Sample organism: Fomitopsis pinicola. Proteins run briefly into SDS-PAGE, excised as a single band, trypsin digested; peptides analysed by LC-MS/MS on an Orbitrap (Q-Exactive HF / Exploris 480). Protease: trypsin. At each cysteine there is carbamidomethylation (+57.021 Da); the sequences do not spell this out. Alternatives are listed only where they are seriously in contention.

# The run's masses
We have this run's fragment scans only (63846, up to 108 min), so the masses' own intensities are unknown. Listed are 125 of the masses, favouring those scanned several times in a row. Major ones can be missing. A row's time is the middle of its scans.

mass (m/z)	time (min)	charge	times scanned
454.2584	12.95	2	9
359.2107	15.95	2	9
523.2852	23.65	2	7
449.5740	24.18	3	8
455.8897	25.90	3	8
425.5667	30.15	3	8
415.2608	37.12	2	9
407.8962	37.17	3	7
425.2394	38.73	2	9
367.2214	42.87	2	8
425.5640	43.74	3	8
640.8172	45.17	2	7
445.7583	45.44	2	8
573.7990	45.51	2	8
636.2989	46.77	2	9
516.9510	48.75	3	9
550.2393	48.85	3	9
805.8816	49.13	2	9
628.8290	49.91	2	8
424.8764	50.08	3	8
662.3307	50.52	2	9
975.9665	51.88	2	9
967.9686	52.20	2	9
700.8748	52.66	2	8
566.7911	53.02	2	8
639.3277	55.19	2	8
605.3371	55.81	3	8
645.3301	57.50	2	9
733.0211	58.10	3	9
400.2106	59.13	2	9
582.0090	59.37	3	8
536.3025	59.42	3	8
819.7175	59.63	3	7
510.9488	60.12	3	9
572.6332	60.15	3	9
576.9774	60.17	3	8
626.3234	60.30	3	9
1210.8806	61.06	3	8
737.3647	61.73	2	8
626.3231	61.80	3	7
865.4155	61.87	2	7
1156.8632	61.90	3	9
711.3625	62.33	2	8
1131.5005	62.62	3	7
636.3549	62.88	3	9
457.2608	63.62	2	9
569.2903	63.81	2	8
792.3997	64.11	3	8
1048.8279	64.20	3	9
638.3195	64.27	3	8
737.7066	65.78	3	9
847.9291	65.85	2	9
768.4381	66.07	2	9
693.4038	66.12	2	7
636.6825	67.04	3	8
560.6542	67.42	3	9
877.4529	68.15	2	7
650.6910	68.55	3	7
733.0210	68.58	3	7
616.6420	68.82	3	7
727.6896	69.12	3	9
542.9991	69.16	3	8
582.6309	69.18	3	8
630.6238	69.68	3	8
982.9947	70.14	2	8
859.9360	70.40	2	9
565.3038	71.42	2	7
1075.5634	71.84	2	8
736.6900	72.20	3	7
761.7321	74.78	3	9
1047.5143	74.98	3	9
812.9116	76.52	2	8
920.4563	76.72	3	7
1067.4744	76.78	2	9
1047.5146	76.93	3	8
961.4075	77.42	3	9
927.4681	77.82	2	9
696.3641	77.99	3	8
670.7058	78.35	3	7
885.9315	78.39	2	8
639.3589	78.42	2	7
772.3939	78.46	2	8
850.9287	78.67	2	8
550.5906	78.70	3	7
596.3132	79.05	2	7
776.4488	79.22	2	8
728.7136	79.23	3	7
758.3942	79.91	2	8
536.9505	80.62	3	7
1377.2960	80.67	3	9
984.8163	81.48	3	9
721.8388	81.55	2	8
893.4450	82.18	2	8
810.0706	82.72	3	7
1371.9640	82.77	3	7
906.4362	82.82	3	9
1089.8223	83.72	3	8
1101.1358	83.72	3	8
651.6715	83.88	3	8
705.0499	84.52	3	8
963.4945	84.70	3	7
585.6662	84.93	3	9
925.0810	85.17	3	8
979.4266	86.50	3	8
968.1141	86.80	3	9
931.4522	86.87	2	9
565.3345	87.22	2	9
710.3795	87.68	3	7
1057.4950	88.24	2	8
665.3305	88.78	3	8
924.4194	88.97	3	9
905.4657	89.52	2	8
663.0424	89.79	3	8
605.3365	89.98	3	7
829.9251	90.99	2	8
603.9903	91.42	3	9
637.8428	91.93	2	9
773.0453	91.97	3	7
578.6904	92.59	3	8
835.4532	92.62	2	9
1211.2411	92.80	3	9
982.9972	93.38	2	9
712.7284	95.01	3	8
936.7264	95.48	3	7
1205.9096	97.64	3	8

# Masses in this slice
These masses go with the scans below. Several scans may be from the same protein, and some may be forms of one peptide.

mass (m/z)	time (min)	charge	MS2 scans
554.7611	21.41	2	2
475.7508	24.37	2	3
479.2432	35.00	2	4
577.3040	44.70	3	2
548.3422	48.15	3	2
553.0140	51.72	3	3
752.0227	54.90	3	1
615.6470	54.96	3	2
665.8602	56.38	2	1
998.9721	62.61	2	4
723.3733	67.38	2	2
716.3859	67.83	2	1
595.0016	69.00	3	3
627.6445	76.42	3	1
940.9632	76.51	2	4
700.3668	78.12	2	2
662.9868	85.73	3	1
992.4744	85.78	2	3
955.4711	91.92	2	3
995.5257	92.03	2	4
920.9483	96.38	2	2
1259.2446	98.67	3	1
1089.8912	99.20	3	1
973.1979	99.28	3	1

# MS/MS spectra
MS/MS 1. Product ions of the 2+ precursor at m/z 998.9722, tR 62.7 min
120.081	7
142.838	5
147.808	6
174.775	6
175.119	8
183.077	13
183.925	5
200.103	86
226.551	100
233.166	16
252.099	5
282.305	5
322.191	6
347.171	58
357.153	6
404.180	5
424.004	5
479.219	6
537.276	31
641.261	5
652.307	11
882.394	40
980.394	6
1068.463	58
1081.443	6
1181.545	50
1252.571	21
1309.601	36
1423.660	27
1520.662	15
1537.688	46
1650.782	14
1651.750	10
Likeliest peptide: AQFINNGALADTEDTNFR
Posterior probability: 0.99
What each peak is: imm(F) (120.081) | y1 (175.119) | b2-NH3 (183.077) | b2 (200.103) | y2 (322.191) | b3 (347.171) | int(NNGA) (357.153) | y4 (537.276) | y5 (652.307) | y7 (882.394) | y8-NH3 (980.394) | y9 (1068.463) | y10 (1181.545) | y11 (1252.571) | y12 (1309.601) | y13 (1423.660) | y14-NH3 (1520.662) | y14 (1537.688) | y15 (1650.782)

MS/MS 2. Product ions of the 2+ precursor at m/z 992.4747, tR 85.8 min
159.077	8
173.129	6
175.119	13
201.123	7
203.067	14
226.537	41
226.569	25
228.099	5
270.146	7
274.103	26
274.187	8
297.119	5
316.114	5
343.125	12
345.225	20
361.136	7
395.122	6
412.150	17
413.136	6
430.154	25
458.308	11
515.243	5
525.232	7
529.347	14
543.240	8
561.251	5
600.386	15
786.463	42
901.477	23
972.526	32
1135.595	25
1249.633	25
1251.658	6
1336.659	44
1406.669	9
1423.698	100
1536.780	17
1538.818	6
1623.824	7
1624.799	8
Likeliest peptide: SDASSISSNYADWAALAVR
Posterior probability: 0.99
What each peak is: int(AS) (159.077) | int(SI-CO) (173.129) | y1 (175.119) | int(SI) (201.123) | b2 (203.067) | b3 (274.103) | y2 (274.187) | b4-H2O (343.125) | y3 (345.225) | b4 (361.136) | b5-H2O (430.154) | y4 (458.308) | y5 (529.347) | b6-H2O (543.240) | b6 (561.251) | y6 (600.386) | y7 (786.463) | y9 (972.526) | y10 (1135.595) | y11 (1249.633) | y12 (1336.659) | y13-NH3 (1406.669) | y13 (1423.698) | y14 (1536.780) | y15 (1623.824)

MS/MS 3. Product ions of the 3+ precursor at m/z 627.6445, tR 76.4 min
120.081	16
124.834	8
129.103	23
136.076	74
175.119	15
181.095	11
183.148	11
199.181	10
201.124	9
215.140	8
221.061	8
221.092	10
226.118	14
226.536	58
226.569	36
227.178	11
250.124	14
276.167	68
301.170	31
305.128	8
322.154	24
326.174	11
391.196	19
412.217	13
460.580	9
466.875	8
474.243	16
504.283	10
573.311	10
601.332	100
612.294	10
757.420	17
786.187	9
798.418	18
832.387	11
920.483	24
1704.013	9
Likeliest peptide: WYPTVNAEYGVPLDTR
Posterior probability: 0.99
What each peak is: imm(Y) (136.076) | y1 (175.119) | int(TV) (201.124) | int(YG) (221.092) | y2 (276.167) | y5^2 (301.170) | a2 (322.154) | int(PLD) (326.174) | y3 (391.196) | int(PTVN) (412.217) | y4 (504.283) | y5 (601.332) | y7 (757.420) | y8 (920.483)

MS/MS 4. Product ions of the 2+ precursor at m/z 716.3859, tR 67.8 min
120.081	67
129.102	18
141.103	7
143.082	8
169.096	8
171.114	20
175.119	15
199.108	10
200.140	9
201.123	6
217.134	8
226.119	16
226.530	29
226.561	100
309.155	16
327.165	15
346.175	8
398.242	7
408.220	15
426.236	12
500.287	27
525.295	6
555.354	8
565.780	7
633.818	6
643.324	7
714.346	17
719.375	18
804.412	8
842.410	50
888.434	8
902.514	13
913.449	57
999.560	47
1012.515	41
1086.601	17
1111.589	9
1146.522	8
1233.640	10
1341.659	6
Likeliest peptide: TPFSPPSYPLAVR
Posterior probability: 0.99
What each peak is: imm(F) (120.081) | a2 (171.114) | y1 (175.119) | b2 (199.108) | b3 (346.175) | y9^2 (500.287) | y5 (555.354) | b7 (714.346) | y8 (902.514) | y9 (999.560) | y10 (1086.601) | y11 (1233.640)

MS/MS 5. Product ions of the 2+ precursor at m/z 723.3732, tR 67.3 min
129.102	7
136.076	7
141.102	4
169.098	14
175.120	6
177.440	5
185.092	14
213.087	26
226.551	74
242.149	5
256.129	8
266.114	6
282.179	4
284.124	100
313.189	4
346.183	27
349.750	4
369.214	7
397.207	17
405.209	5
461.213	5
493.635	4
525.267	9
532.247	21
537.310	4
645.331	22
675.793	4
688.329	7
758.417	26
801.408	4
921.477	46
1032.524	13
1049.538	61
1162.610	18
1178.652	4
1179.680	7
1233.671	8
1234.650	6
Likeliest peptide: DPAIQYIIADNGR
Posterior probability: 0.99
What each peak is: imm(Y) (136.076) | int(PA-CO) (141.102) | int(PA) (169.098) | y1 (175.120) | a2 (185.092) | b2 (213.087) | int(IQ) (242.149) | a3 (256.129) | b3-H2O (266.114) | int(PAI) (282.179) | b3 (284.124) | int(AIQ) (313.189) | y3 (346.183) | a4 (369.214) | b4 (397.207) | y4 (461.213) | b5 (525.267) | y5 (532.247) | y6 (645.331) | b6 (688.329) | y7 (758.417) | b7 (801.408) | y8 (921.477) | y9 (1049.538) | y10 (1162.610)

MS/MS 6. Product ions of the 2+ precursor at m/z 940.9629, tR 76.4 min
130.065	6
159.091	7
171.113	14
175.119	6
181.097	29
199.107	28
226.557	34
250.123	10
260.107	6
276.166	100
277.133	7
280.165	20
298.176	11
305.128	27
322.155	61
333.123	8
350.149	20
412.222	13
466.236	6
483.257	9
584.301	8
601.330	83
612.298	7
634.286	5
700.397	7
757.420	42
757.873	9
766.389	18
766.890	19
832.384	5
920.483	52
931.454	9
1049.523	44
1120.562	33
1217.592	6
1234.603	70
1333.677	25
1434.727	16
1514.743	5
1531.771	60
Same neutral mass as scan 3, at another charge and at about the same time. Recurring here: that scan's y1, y2, y5, y7 and y8.
Likeliest peptide: WYPTVNAEYGVPLDTR
Posterior probability: 0.99
What each peak is: imm(W) (159.091) | int(PT-CO) (171.113) | y1 (175.119) | int(PT-H2O) (181.097) | int(PT) (199.107) | y2 (276.166) | int(PTV-H2O) (280.165) | int(PTV) (298.176) | a2 (322.155) | b2 (350.149) | int(PTVN) (412.222) | int(PTVNA) (483.257) | y5-NH3 (584.301) | y5 (601.330) | int(PTVNAE) (612.298) | y6 (700.397) | y7 (757.420) | y14-NH3^2 (757.873) | y14^2 (766.389) | y14^2+i (766.890) | y8 (920.483) | y9 (1049.523) | y10 (1120.562) | y11 (1234.603) | y12 (1333.677) | y13 (1434.727) | y14-NH3 (1514.743) | y14 (1531.771)

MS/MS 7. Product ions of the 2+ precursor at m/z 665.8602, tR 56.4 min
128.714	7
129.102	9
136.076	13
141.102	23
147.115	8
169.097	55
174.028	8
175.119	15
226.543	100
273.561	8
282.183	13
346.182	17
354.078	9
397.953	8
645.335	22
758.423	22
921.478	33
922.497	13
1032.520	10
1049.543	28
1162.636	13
Against scan 5, the neutral mass is about 115.03 Da lighter. Recurring here: that scan's y1, y3, y6, y7, y8, y9 and y10. Moved by the same mass: that scan's b3 to 169.097 (b2 here), b4 to 282.183 (b3 here).
Likeliest peptide: PAIQYIIADNGR
Posterior probability: 0.99
What each peak is: imm(Y) (136.076) | a2 (141.102) | b2 (169.097) | y1 (175.119) | b3 (282.183) | y3 (346.182) | y6 (645.335) | y7 (758.423) | y8 (921.478) | y9-NH3 (1032.520) | y9 (1049.543) | y10 (1162.636)

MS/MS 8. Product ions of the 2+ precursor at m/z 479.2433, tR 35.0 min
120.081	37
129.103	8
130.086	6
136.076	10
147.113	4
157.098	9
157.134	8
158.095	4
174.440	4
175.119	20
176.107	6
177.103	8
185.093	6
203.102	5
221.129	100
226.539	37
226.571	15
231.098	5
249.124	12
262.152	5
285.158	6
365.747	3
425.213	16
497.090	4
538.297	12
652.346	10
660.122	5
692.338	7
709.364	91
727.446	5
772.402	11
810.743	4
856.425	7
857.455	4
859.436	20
Likeliest peptide: TFGNIYSR
Posterior probability: 0.99
What each peak is: imm(F) (120.081) | imm(Y) (136.076) | y1-NH3 (158.095) | y1 (175.119) | a2 (221.129) | b2 (249.124) | y2 (262.152) | int(GNI) (285.158) | y3 (425.213) | y4 (538.297) | y5 (652.346) | y6-NH3 (692.338) | y6 (709.364) | y7 (856.425)

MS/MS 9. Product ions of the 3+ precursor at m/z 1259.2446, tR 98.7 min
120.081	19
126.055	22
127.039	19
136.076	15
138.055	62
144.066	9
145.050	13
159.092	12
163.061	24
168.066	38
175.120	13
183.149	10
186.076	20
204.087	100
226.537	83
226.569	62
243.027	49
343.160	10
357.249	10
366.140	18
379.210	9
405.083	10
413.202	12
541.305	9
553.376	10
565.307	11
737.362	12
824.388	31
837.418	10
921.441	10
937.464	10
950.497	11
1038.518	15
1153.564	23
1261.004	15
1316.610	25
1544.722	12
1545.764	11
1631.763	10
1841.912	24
Likeliest peptide: DMFISALYAYASDGENNAPLSDLYDTISGDSVGFR at M+1
Posterior probability: 0.90
What each peak is: imm(F) (120.081) | imm(Y) (136.076) | y1 (175.120) | y3 (379.210) | int(PLSD) (413.202) | y5 (565.307) | y7 (737.362) | y8 (824.388) | y17^2 (921.441) | y9 (937.464) | y10 (1038.518) | y11 (1153.564) | y12 (1316.610) | y14 (1544.722) | y15 (1631.763) | y17 (1841.912)

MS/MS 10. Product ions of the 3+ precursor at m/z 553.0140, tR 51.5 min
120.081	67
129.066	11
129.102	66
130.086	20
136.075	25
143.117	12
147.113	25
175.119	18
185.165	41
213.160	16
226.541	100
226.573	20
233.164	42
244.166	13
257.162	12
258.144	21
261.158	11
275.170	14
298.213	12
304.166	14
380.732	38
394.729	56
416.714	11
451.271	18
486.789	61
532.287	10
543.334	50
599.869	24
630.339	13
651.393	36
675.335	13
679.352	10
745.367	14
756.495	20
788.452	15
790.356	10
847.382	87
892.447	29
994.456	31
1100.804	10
Likeliest peptide: AR(me)PVVGGHLALLALQK
Posterior probability: 0.80
What each peak is: y1-H2O (129.102) | y1-NH3 (130.086) | y1 (147.113) | y2-H2O (257.162) | y2-NH3 (258.144) | y2 (275.170) | int(LAL) (298.213) | b8^2 (394.729) | b9^2 (451.271) | b10^2 (486.789) | b11^2 (543.334) | b12^2 (599.869) | b7 (651.393) | y7 (756.495) | b8 (788.452)

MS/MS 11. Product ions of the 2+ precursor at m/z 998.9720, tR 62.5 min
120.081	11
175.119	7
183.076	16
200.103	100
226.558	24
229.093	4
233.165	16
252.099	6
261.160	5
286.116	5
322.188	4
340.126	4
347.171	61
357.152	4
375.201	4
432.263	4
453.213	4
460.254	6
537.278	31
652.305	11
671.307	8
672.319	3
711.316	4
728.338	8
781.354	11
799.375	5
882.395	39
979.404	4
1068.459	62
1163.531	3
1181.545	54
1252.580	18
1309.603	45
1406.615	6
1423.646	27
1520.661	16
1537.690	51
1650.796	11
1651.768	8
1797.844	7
The same precursor as scan 1 and at about the same time. Shared peaks include scan 1's y5, y7, y9, y10, y11, y12, y13 and y14.
Likeliest peptide: AQFINNGALADTEDTNFR
Posterior probability: 0.99
What each peak is: imm(F) (120.081) | y1 (175.119) | b2-NH3 (183.076) | b2 (200.103) | int(NN) (229.093) | int(FI-CO) (233.165) | int(FI) (261.160) | int(NNG) (286.116) | y2 (322.188) | b3 (347.171) | int(NNGA) (357.152) | int(FIN) (375.201) | a4 (432.263) | b4 (460.254) | y4 (537.278) | y5 (652.305) | b7-NH3 (728.338) | y6 (781.354) | b8-NH3 (799.375) | y7 (882.395) | y8-H2O (979.404) | y9 (1068.459) | y10-H2O (1163.531) | y10 (1181.545) | y11 (1252.580) | y12 (1309.603) | y13-NH3 (1406.615) | y13 (1423.646) | y14-NH3 (1520.661) | y14 (1537.690) | y16 (1797.844)

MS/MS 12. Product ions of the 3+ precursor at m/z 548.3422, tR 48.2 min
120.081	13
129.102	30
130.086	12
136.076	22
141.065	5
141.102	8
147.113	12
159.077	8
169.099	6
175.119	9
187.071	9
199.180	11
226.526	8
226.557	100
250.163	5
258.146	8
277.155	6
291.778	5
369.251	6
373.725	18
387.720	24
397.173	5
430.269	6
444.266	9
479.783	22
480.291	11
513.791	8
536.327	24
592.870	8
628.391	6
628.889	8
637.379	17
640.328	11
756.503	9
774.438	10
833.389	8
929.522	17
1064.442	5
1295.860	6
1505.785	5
Likeliest peptide: ARPVVGGHLALLALQK
Posterior probability: 0.99
What each peak is: y1-H2O (129.102) | y1-NH3 (130.086) | y1 (147.113) | y2-NH3 (258.146) | int(ALLA) (369.251) | b8^2 (387.720) | b9^2 (444.266) | b10^2 (479.783) | b11^2 (536.327) | b12^2 (592.870) | b13^2 (628.391) | b13^2+i (628.889) | b7 (637.379) | y7 (756.503) | b8 (774.438)

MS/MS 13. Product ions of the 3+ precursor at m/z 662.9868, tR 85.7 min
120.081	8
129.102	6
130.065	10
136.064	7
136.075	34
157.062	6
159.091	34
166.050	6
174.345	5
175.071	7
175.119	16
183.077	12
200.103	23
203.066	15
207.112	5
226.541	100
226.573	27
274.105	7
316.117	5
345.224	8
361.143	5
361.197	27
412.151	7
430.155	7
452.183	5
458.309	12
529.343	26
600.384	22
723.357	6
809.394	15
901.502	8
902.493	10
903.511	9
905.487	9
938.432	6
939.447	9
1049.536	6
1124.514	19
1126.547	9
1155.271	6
Likeliest peptide: SDASSISSNYADWAALAVR at M+3
Posterior probability: 0.95
What each peak is: imm(Y) (136.075) | imm(W) (159.091) | a2 (175.071) | y1 (175.119) | b2 (203.066) | b3 (274.105) | y3 (345.224) | b4 (361.143) | b5-H2O (430.155) | y4 (458.309) | y5 (529.343) | y6 (600.384) | y8 (901.502)

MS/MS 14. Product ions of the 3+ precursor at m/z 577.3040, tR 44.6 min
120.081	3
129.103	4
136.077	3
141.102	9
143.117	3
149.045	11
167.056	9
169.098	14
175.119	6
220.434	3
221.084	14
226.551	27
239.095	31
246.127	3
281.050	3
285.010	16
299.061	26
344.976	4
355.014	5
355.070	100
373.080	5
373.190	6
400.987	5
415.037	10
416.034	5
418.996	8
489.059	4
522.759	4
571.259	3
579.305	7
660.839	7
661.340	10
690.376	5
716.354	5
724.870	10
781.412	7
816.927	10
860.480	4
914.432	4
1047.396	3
Likeliest peptide: PAIQYIIADNGRQDR
Posterior probability: 0.99
What each peak is: imm(Y) (136.077) | a2 (141.102) | b2 (169.098) | y1 (175.119) | y6^2 (373.190) | y10^2 (579.305) | y11^2 (660.839) | y11^2+i (661.340) | y12-NH3^2 (716.354) | y12^2 (724.870) | y13^2 (781.412) | y14^2 (816.927)

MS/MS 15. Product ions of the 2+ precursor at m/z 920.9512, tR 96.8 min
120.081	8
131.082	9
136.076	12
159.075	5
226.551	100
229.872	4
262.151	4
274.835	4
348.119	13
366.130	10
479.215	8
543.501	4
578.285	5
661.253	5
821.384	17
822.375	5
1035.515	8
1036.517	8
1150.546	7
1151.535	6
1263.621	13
Likeliest peptide: DSYLVLDTLPAEFDSR
Posterior probability: 0.90
What each peak is: imm(F) (120.081) | imm(Y) (136.076) | y2 (262.151) | b3-H2O (348.119) | b3 (366.130) | b4 (479.215) | b5 (578.285) | y7 (821.384) | y9 (1035.515) | y9+i (1036.517) | y10 (1150.546) | y11 (1263.621)

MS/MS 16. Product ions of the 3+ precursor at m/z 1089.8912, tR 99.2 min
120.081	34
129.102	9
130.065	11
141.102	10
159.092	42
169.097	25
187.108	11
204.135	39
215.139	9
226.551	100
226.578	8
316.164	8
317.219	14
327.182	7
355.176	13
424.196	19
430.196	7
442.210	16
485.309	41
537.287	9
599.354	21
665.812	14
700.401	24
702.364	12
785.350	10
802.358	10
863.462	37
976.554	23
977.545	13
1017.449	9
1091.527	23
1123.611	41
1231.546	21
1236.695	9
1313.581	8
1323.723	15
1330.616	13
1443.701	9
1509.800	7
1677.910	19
Likeliest peptide: EISSDGNVNTVDVIFPAWSIFLYTNPAIGK
Posterior probability: 0.99
What each peak is: imm(F) (120.081) | y1-H2O (129.102) | int(PA-CO) (141.102) | imm(W) (159.092) | int(PA) (169.097) | y2-NH3 (187.108) | y2 (204.135) | a2 (215.139) | int(FPA) (316.164) | y3 (317.219) | int(PAW) (355.176) | int(NTVD) (430.196) | int(PAWS) (442.210) | y5 (485.309) | y6 (599.354) | y7 (700.401) | int(PAWSIF) (702.364) | b8 (802.358) | y8 (863.462) | y9 (976.554) | b10 (1017.449) | y10 (1123.611) | b12 (1231.546) | y11 (1236.695) | b13-NH3 (1313.581) | y12 (1323.723) | b13 (1330.616) | b14 (1443.701) | y13 (1509.800) | y15 (1677.910)

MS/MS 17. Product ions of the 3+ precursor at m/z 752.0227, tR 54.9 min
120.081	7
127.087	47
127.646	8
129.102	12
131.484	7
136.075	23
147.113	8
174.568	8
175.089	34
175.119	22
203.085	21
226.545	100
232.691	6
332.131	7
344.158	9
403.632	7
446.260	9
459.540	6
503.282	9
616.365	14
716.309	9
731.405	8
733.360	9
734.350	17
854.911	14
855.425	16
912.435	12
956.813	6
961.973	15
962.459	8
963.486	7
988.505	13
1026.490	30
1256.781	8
Likeliest peptide: AMEVDERPTETYTDIGGLEK
Posterior probability: 0.90
What each peak is: y1-H2O (129.102) | imm(Y) (136.075) | y1 (147.113) | a2 (175.089) | b2 (203.085) | b3 (332.131) | y4 (446.260) | y5 (503.282) | y6 (616.365) | y16^2 (912.435) | y17^2 (961.973) | y18^2 (1026.490)

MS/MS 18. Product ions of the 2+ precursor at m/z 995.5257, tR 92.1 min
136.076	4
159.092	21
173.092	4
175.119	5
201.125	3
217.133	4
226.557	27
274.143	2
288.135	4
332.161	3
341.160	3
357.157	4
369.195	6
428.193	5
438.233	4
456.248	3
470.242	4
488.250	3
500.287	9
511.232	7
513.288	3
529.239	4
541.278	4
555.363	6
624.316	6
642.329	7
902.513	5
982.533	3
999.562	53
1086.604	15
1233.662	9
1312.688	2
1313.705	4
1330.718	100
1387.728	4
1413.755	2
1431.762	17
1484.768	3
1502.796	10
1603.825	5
Against scan 4, this peptide measures about 558.28 Da heavier. The peaks in common include scan 4's y1, y5, y8, y9, y9^2, y10 and y11.
Likeliest peptide: LSWTATPFSPPSYPLAVR
Posterior probability: 0.99
What each peak is: imm(Y) (136.076) | imm(W) (159.092) | int(TA) (173.092) | y1 (175.119) | b2 (201.125) | int(WT) (288.135) | int(PFS) (332.161) | b3-H2O (369.195) | b4-H2O (470.242) | b4 (488.250) | y9^2 (500.287) | b5-H2O (541.278) | y5 (555.363) | b6-H2O (642.329) | y8 (902.513) | y9-NH3 (982.533) | y9 (999.562) | y10 (1086.604) | y11 (1233.662) | y12-H2O (1312.688) | y12-NH3 (1313.705) | y12 (1330.718) | y13-H2O (1413.755) | y13 (1431.762) | y14 (1502.796)

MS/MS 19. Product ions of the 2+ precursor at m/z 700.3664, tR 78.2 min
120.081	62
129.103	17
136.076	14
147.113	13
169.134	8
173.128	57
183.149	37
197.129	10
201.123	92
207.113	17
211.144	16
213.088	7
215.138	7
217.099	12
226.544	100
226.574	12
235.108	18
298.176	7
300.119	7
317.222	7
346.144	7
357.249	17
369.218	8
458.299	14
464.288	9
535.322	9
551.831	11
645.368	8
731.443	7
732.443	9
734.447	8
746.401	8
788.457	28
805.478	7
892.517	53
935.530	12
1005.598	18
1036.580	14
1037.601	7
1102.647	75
Likeliest peptide: FSETFGPVAFAVK
Posterior probability: 0.99
What each peak is: imm(F) (120.081) | y1-H2O (129.103) | y1 (147.113) | a2 (207.113) | b2-H2O (217.099) | b2 (235.108) | y3 (317.222) | b3-H2O (346.144) | y4 (464.288) | y5 (535.322) | y7 (731.443) | y8 (788.457) | y9 (935.530) | y10 (1036.580)

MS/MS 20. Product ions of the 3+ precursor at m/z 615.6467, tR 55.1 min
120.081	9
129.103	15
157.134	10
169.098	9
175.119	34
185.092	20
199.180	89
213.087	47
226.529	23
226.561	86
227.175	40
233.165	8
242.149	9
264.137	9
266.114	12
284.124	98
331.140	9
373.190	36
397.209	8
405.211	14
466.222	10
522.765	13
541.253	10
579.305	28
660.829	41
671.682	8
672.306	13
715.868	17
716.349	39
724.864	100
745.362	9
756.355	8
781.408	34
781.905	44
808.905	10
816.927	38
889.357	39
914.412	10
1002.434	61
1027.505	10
Against scan 14, this peptide measures about 115.03 Da heavier. Shared peaks include that scan's y1, y6^2, y10^2, y11^2, y12^2, y13^2 and y14^2. Moved by the same mass: scan 14's b2 to 284.124 (b3 here).
Likeliest peptide: DPAIQYIIADNGRQDR
Posterior probability: 0.99
What each peak is: int(PA) (169.098) | y1 (175.119) | a2 (185.092) | int(II-CO) (199.180) | b2 (213.087) | int(II) (227.175) | int(IQ) (242.149) | b3-H2O (266.114) | b3 (284.124) | y6^2 (373.190) | b4 (397.209) | int(IQY) (405.211) | y8^2 (466.222) | y9^2 (522.765) | y10^2 (579.305) | y11^2 (660.829) | y12-H2O^2 (715.868) | y12-NH3^2 (716.349) | y12^2 (724.864) | y6 (745.362) | y13^2 (781.408) | y13^2+i (781.905) | y14^2 (816.927) | y8-NH3 (914.412)

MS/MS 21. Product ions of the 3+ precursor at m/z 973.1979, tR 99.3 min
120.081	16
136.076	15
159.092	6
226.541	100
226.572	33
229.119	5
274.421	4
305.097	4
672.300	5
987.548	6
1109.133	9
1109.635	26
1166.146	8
Likeliest peptide: DLGSTLNPFGAFLLLQGLETLSLRGER
Posterior probability: 0.60
What each peak is: imm(F) (120.081) | b2 (229.119) | y20^2 (1109.133) | y21^2 (1166.146)

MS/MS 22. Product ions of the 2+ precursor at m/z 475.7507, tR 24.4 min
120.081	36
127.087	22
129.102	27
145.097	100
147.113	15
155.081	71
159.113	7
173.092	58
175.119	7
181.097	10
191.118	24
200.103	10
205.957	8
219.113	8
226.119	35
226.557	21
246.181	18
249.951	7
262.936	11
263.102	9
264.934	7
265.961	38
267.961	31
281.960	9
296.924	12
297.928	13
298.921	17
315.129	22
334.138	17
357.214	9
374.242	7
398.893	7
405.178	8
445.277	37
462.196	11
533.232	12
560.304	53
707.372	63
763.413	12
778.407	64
Likeliest peptide: ATAFDAQVK
Posterior probability: 0.99
What each peak is: imm(F) (120.081) | y1-H2O (129.102) | a2 (145.097) | y1 (147.113) | b2-H2O (155.081) | b2 (173.092) | int(AF-CO) (191.118) | int(AQ) (200.103) | int(AF) (219.113) | b3-H2O (226.119) | y2 (246.181) | int(FD) (263.102) | int(DAQ) (315.129) | int(AFD) (334.138) | y3-NH3 (357.214) | y3 (374.242) | int(AFDA) (405.178) | y4 (445.277) | int(FDAQ) (462.196) | y5 (560.304) | y6 (707.372) | y7 (778.407)

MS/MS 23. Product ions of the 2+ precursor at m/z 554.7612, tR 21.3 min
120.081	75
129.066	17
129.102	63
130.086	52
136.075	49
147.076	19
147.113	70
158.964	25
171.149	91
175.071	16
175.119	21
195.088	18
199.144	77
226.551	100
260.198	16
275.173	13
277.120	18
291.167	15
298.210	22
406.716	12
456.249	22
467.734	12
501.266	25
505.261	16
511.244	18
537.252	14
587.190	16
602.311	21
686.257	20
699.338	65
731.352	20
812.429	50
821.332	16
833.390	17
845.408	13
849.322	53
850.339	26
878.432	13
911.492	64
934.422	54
Likeliest peptide: no confident match

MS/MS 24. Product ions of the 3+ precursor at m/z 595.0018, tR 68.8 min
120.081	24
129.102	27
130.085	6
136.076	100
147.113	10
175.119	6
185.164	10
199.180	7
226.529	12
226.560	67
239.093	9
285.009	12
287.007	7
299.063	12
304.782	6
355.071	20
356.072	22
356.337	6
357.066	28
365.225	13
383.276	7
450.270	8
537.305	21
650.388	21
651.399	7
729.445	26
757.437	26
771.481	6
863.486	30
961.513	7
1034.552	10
Likeliest peptide: LLRPNYYGGVLSFGVK
Posterior probability: 0.99
What each peak is: imm(F) (120.081) | y1-H2O (129.102) | y1-NH3 (130.085) | imm(Y) (136.076) | y1 (147.113) | a2 (199.180) | b3 (383.276) | y4 (450.270) | y5 (537.305) | y6 (650.388) | a6 (729.445) | b6 (757.437) | y9 (863.486) | b9 (1034.552)

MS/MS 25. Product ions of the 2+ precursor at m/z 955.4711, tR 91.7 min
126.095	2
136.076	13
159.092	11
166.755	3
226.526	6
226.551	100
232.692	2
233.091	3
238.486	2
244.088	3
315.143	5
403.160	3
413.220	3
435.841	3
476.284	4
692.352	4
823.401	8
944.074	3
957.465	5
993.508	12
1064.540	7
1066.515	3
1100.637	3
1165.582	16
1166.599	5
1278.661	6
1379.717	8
Likeliest peptide: TDWQTLTAGIMTDTTVR
Posterior probability: 0.99
What each peak is: imm(W) (159.092) | b3 (403.160) | y4 (476.284) | y6 (692.352) | y7 (823.401) | y9 (993.508) | y10 (1064.540) | y11 (1165.582) | y12 (1278.661) | y13 (1379.717)

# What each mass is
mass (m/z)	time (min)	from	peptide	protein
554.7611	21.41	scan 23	not assigned	-
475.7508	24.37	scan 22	ATAFDAQVK	DUF1793-domain-containing protein (S8EYX6)
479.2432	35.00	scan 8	TFGNIYSR	O-acetylhomoserine ami (S8DSV9)
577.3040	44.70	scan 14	PAIQYIIADNGRQDR	DUF1793-domain-containing protein (S8EYX6)
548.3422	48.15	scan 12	ARPVVGGHLALLALQK	DUF1793-domain-containing protein (S8EYX6)
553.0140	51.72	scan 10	AR(me)PVVGGHLALLALQK (uncertain)	DUF1793-domain-containing protein (S8EYX6), if the peptide is right
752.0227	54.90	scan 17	AMEVDERPTETYTDIGGLEK	26S proteasome regulatory subunit 6A (S8ELN8)
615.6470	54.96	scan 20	DPAIQYIIADNGRQDR	DUF1793-domain-containing protein (S8EYX6)
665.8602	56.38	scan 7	PAIQYIIADNGR	DUF1793-domain-containing protein (S8EYX6)
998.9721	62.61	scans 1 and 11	AQFINNGALADTEDTNFR	DUF1793-domain-containing protein (S8EYX6)
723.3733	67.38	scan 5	DPAIQYIIADNGR	DUF1793-domain-containing protein (S8EYX6)
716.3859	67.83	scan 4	TPFSPPSYPLAVR	DUF1793-domain-containing protein (S8EYX6)
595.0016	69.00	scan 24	LLRPNYYGGVLSFGVK	O-acetylhomoserine ami (S8DSV9)
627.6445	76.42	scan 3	WYPTVNAEYGVPLDTR	DUF1793-domain-containing protein (S8EYX6)
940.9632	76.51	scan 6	WYPTVNAEYGVPLDTR	DUF1793-domain-containing protein (S8EYX6)
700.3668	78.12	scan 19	FSETFGPVAFAVK	O-acetylhomoserine ami (S8DSV9)
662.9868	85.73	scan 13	SDASSISSNYADWAALAVR at M+3	DUF1793-domain-containing protein (S8EYX6)
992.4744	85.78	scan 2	SDASSISSNYADWAALAVR	DUF1793-domain-containing protein (S8EYX6)
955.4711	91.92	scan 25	TDWQTLTAGIMTDTTVR	DUF1793-domain-containing protein (S8EYX6)
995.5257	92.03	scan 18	LSWTATPFSPPSYPLAVR	DUF1793-domain-containing protein (S8EYX6)
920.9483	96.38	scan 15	DSYLVLDTLPAEFDSR	26S proteasome regulatory subunit 6A (S8ELN8)
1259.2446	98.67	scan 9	DMFISALYAYASDGENNAPLSDLYDTISGDSVGFR at M+1	DUF1793-domain-containing protein (S8EYX6)
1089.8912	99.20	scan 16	EISSDGNVNTVDVIFPAWSIFLYTNPAIGK	DUF1793-domain-containing protein (S8EYX6)
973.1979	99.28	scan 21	DLGSTLNPFGAFLLLQGLETLSLRGER (uncertain)	O-acetylhomoserine ami (S8DSV9), if the peptide is right

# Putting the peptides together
- Scans 1, 2, 3, 4, 5, 6, 7, 9, 11, 12, 13, 14, 16, 18, 20, 22 and 25: 14 peptides of DUF1793-domain-containing protein (FOMPIDRAFT_1054860, S8EYX6, Fomitopsis schrenkii). These scans cover residues 19-36, 229-246, 282-297, 326-353, 382-411, 606-621 and 627-694 of its 718 residues. Scan 10 may belong here too.
- Scans 8, 19 and 24: 3 peptides of O-acetylhomoserine ami (FOMPIDRAFT_1130593, S8DSV9, Fomitopsis schrenkii). These scans cover residues 55-62, 255-267 and 339-354 of its 437 residues. Scan 21 may belong here too.
- Scans 15 and 17: 2 peptides of 26S proteasome regulatory subunit 6A (FOMPIDRAFT_1021466, S8ELN8, Fomitopsis schrenkii). These scans cover residues 142-157 and 160-179 of its 425 residues.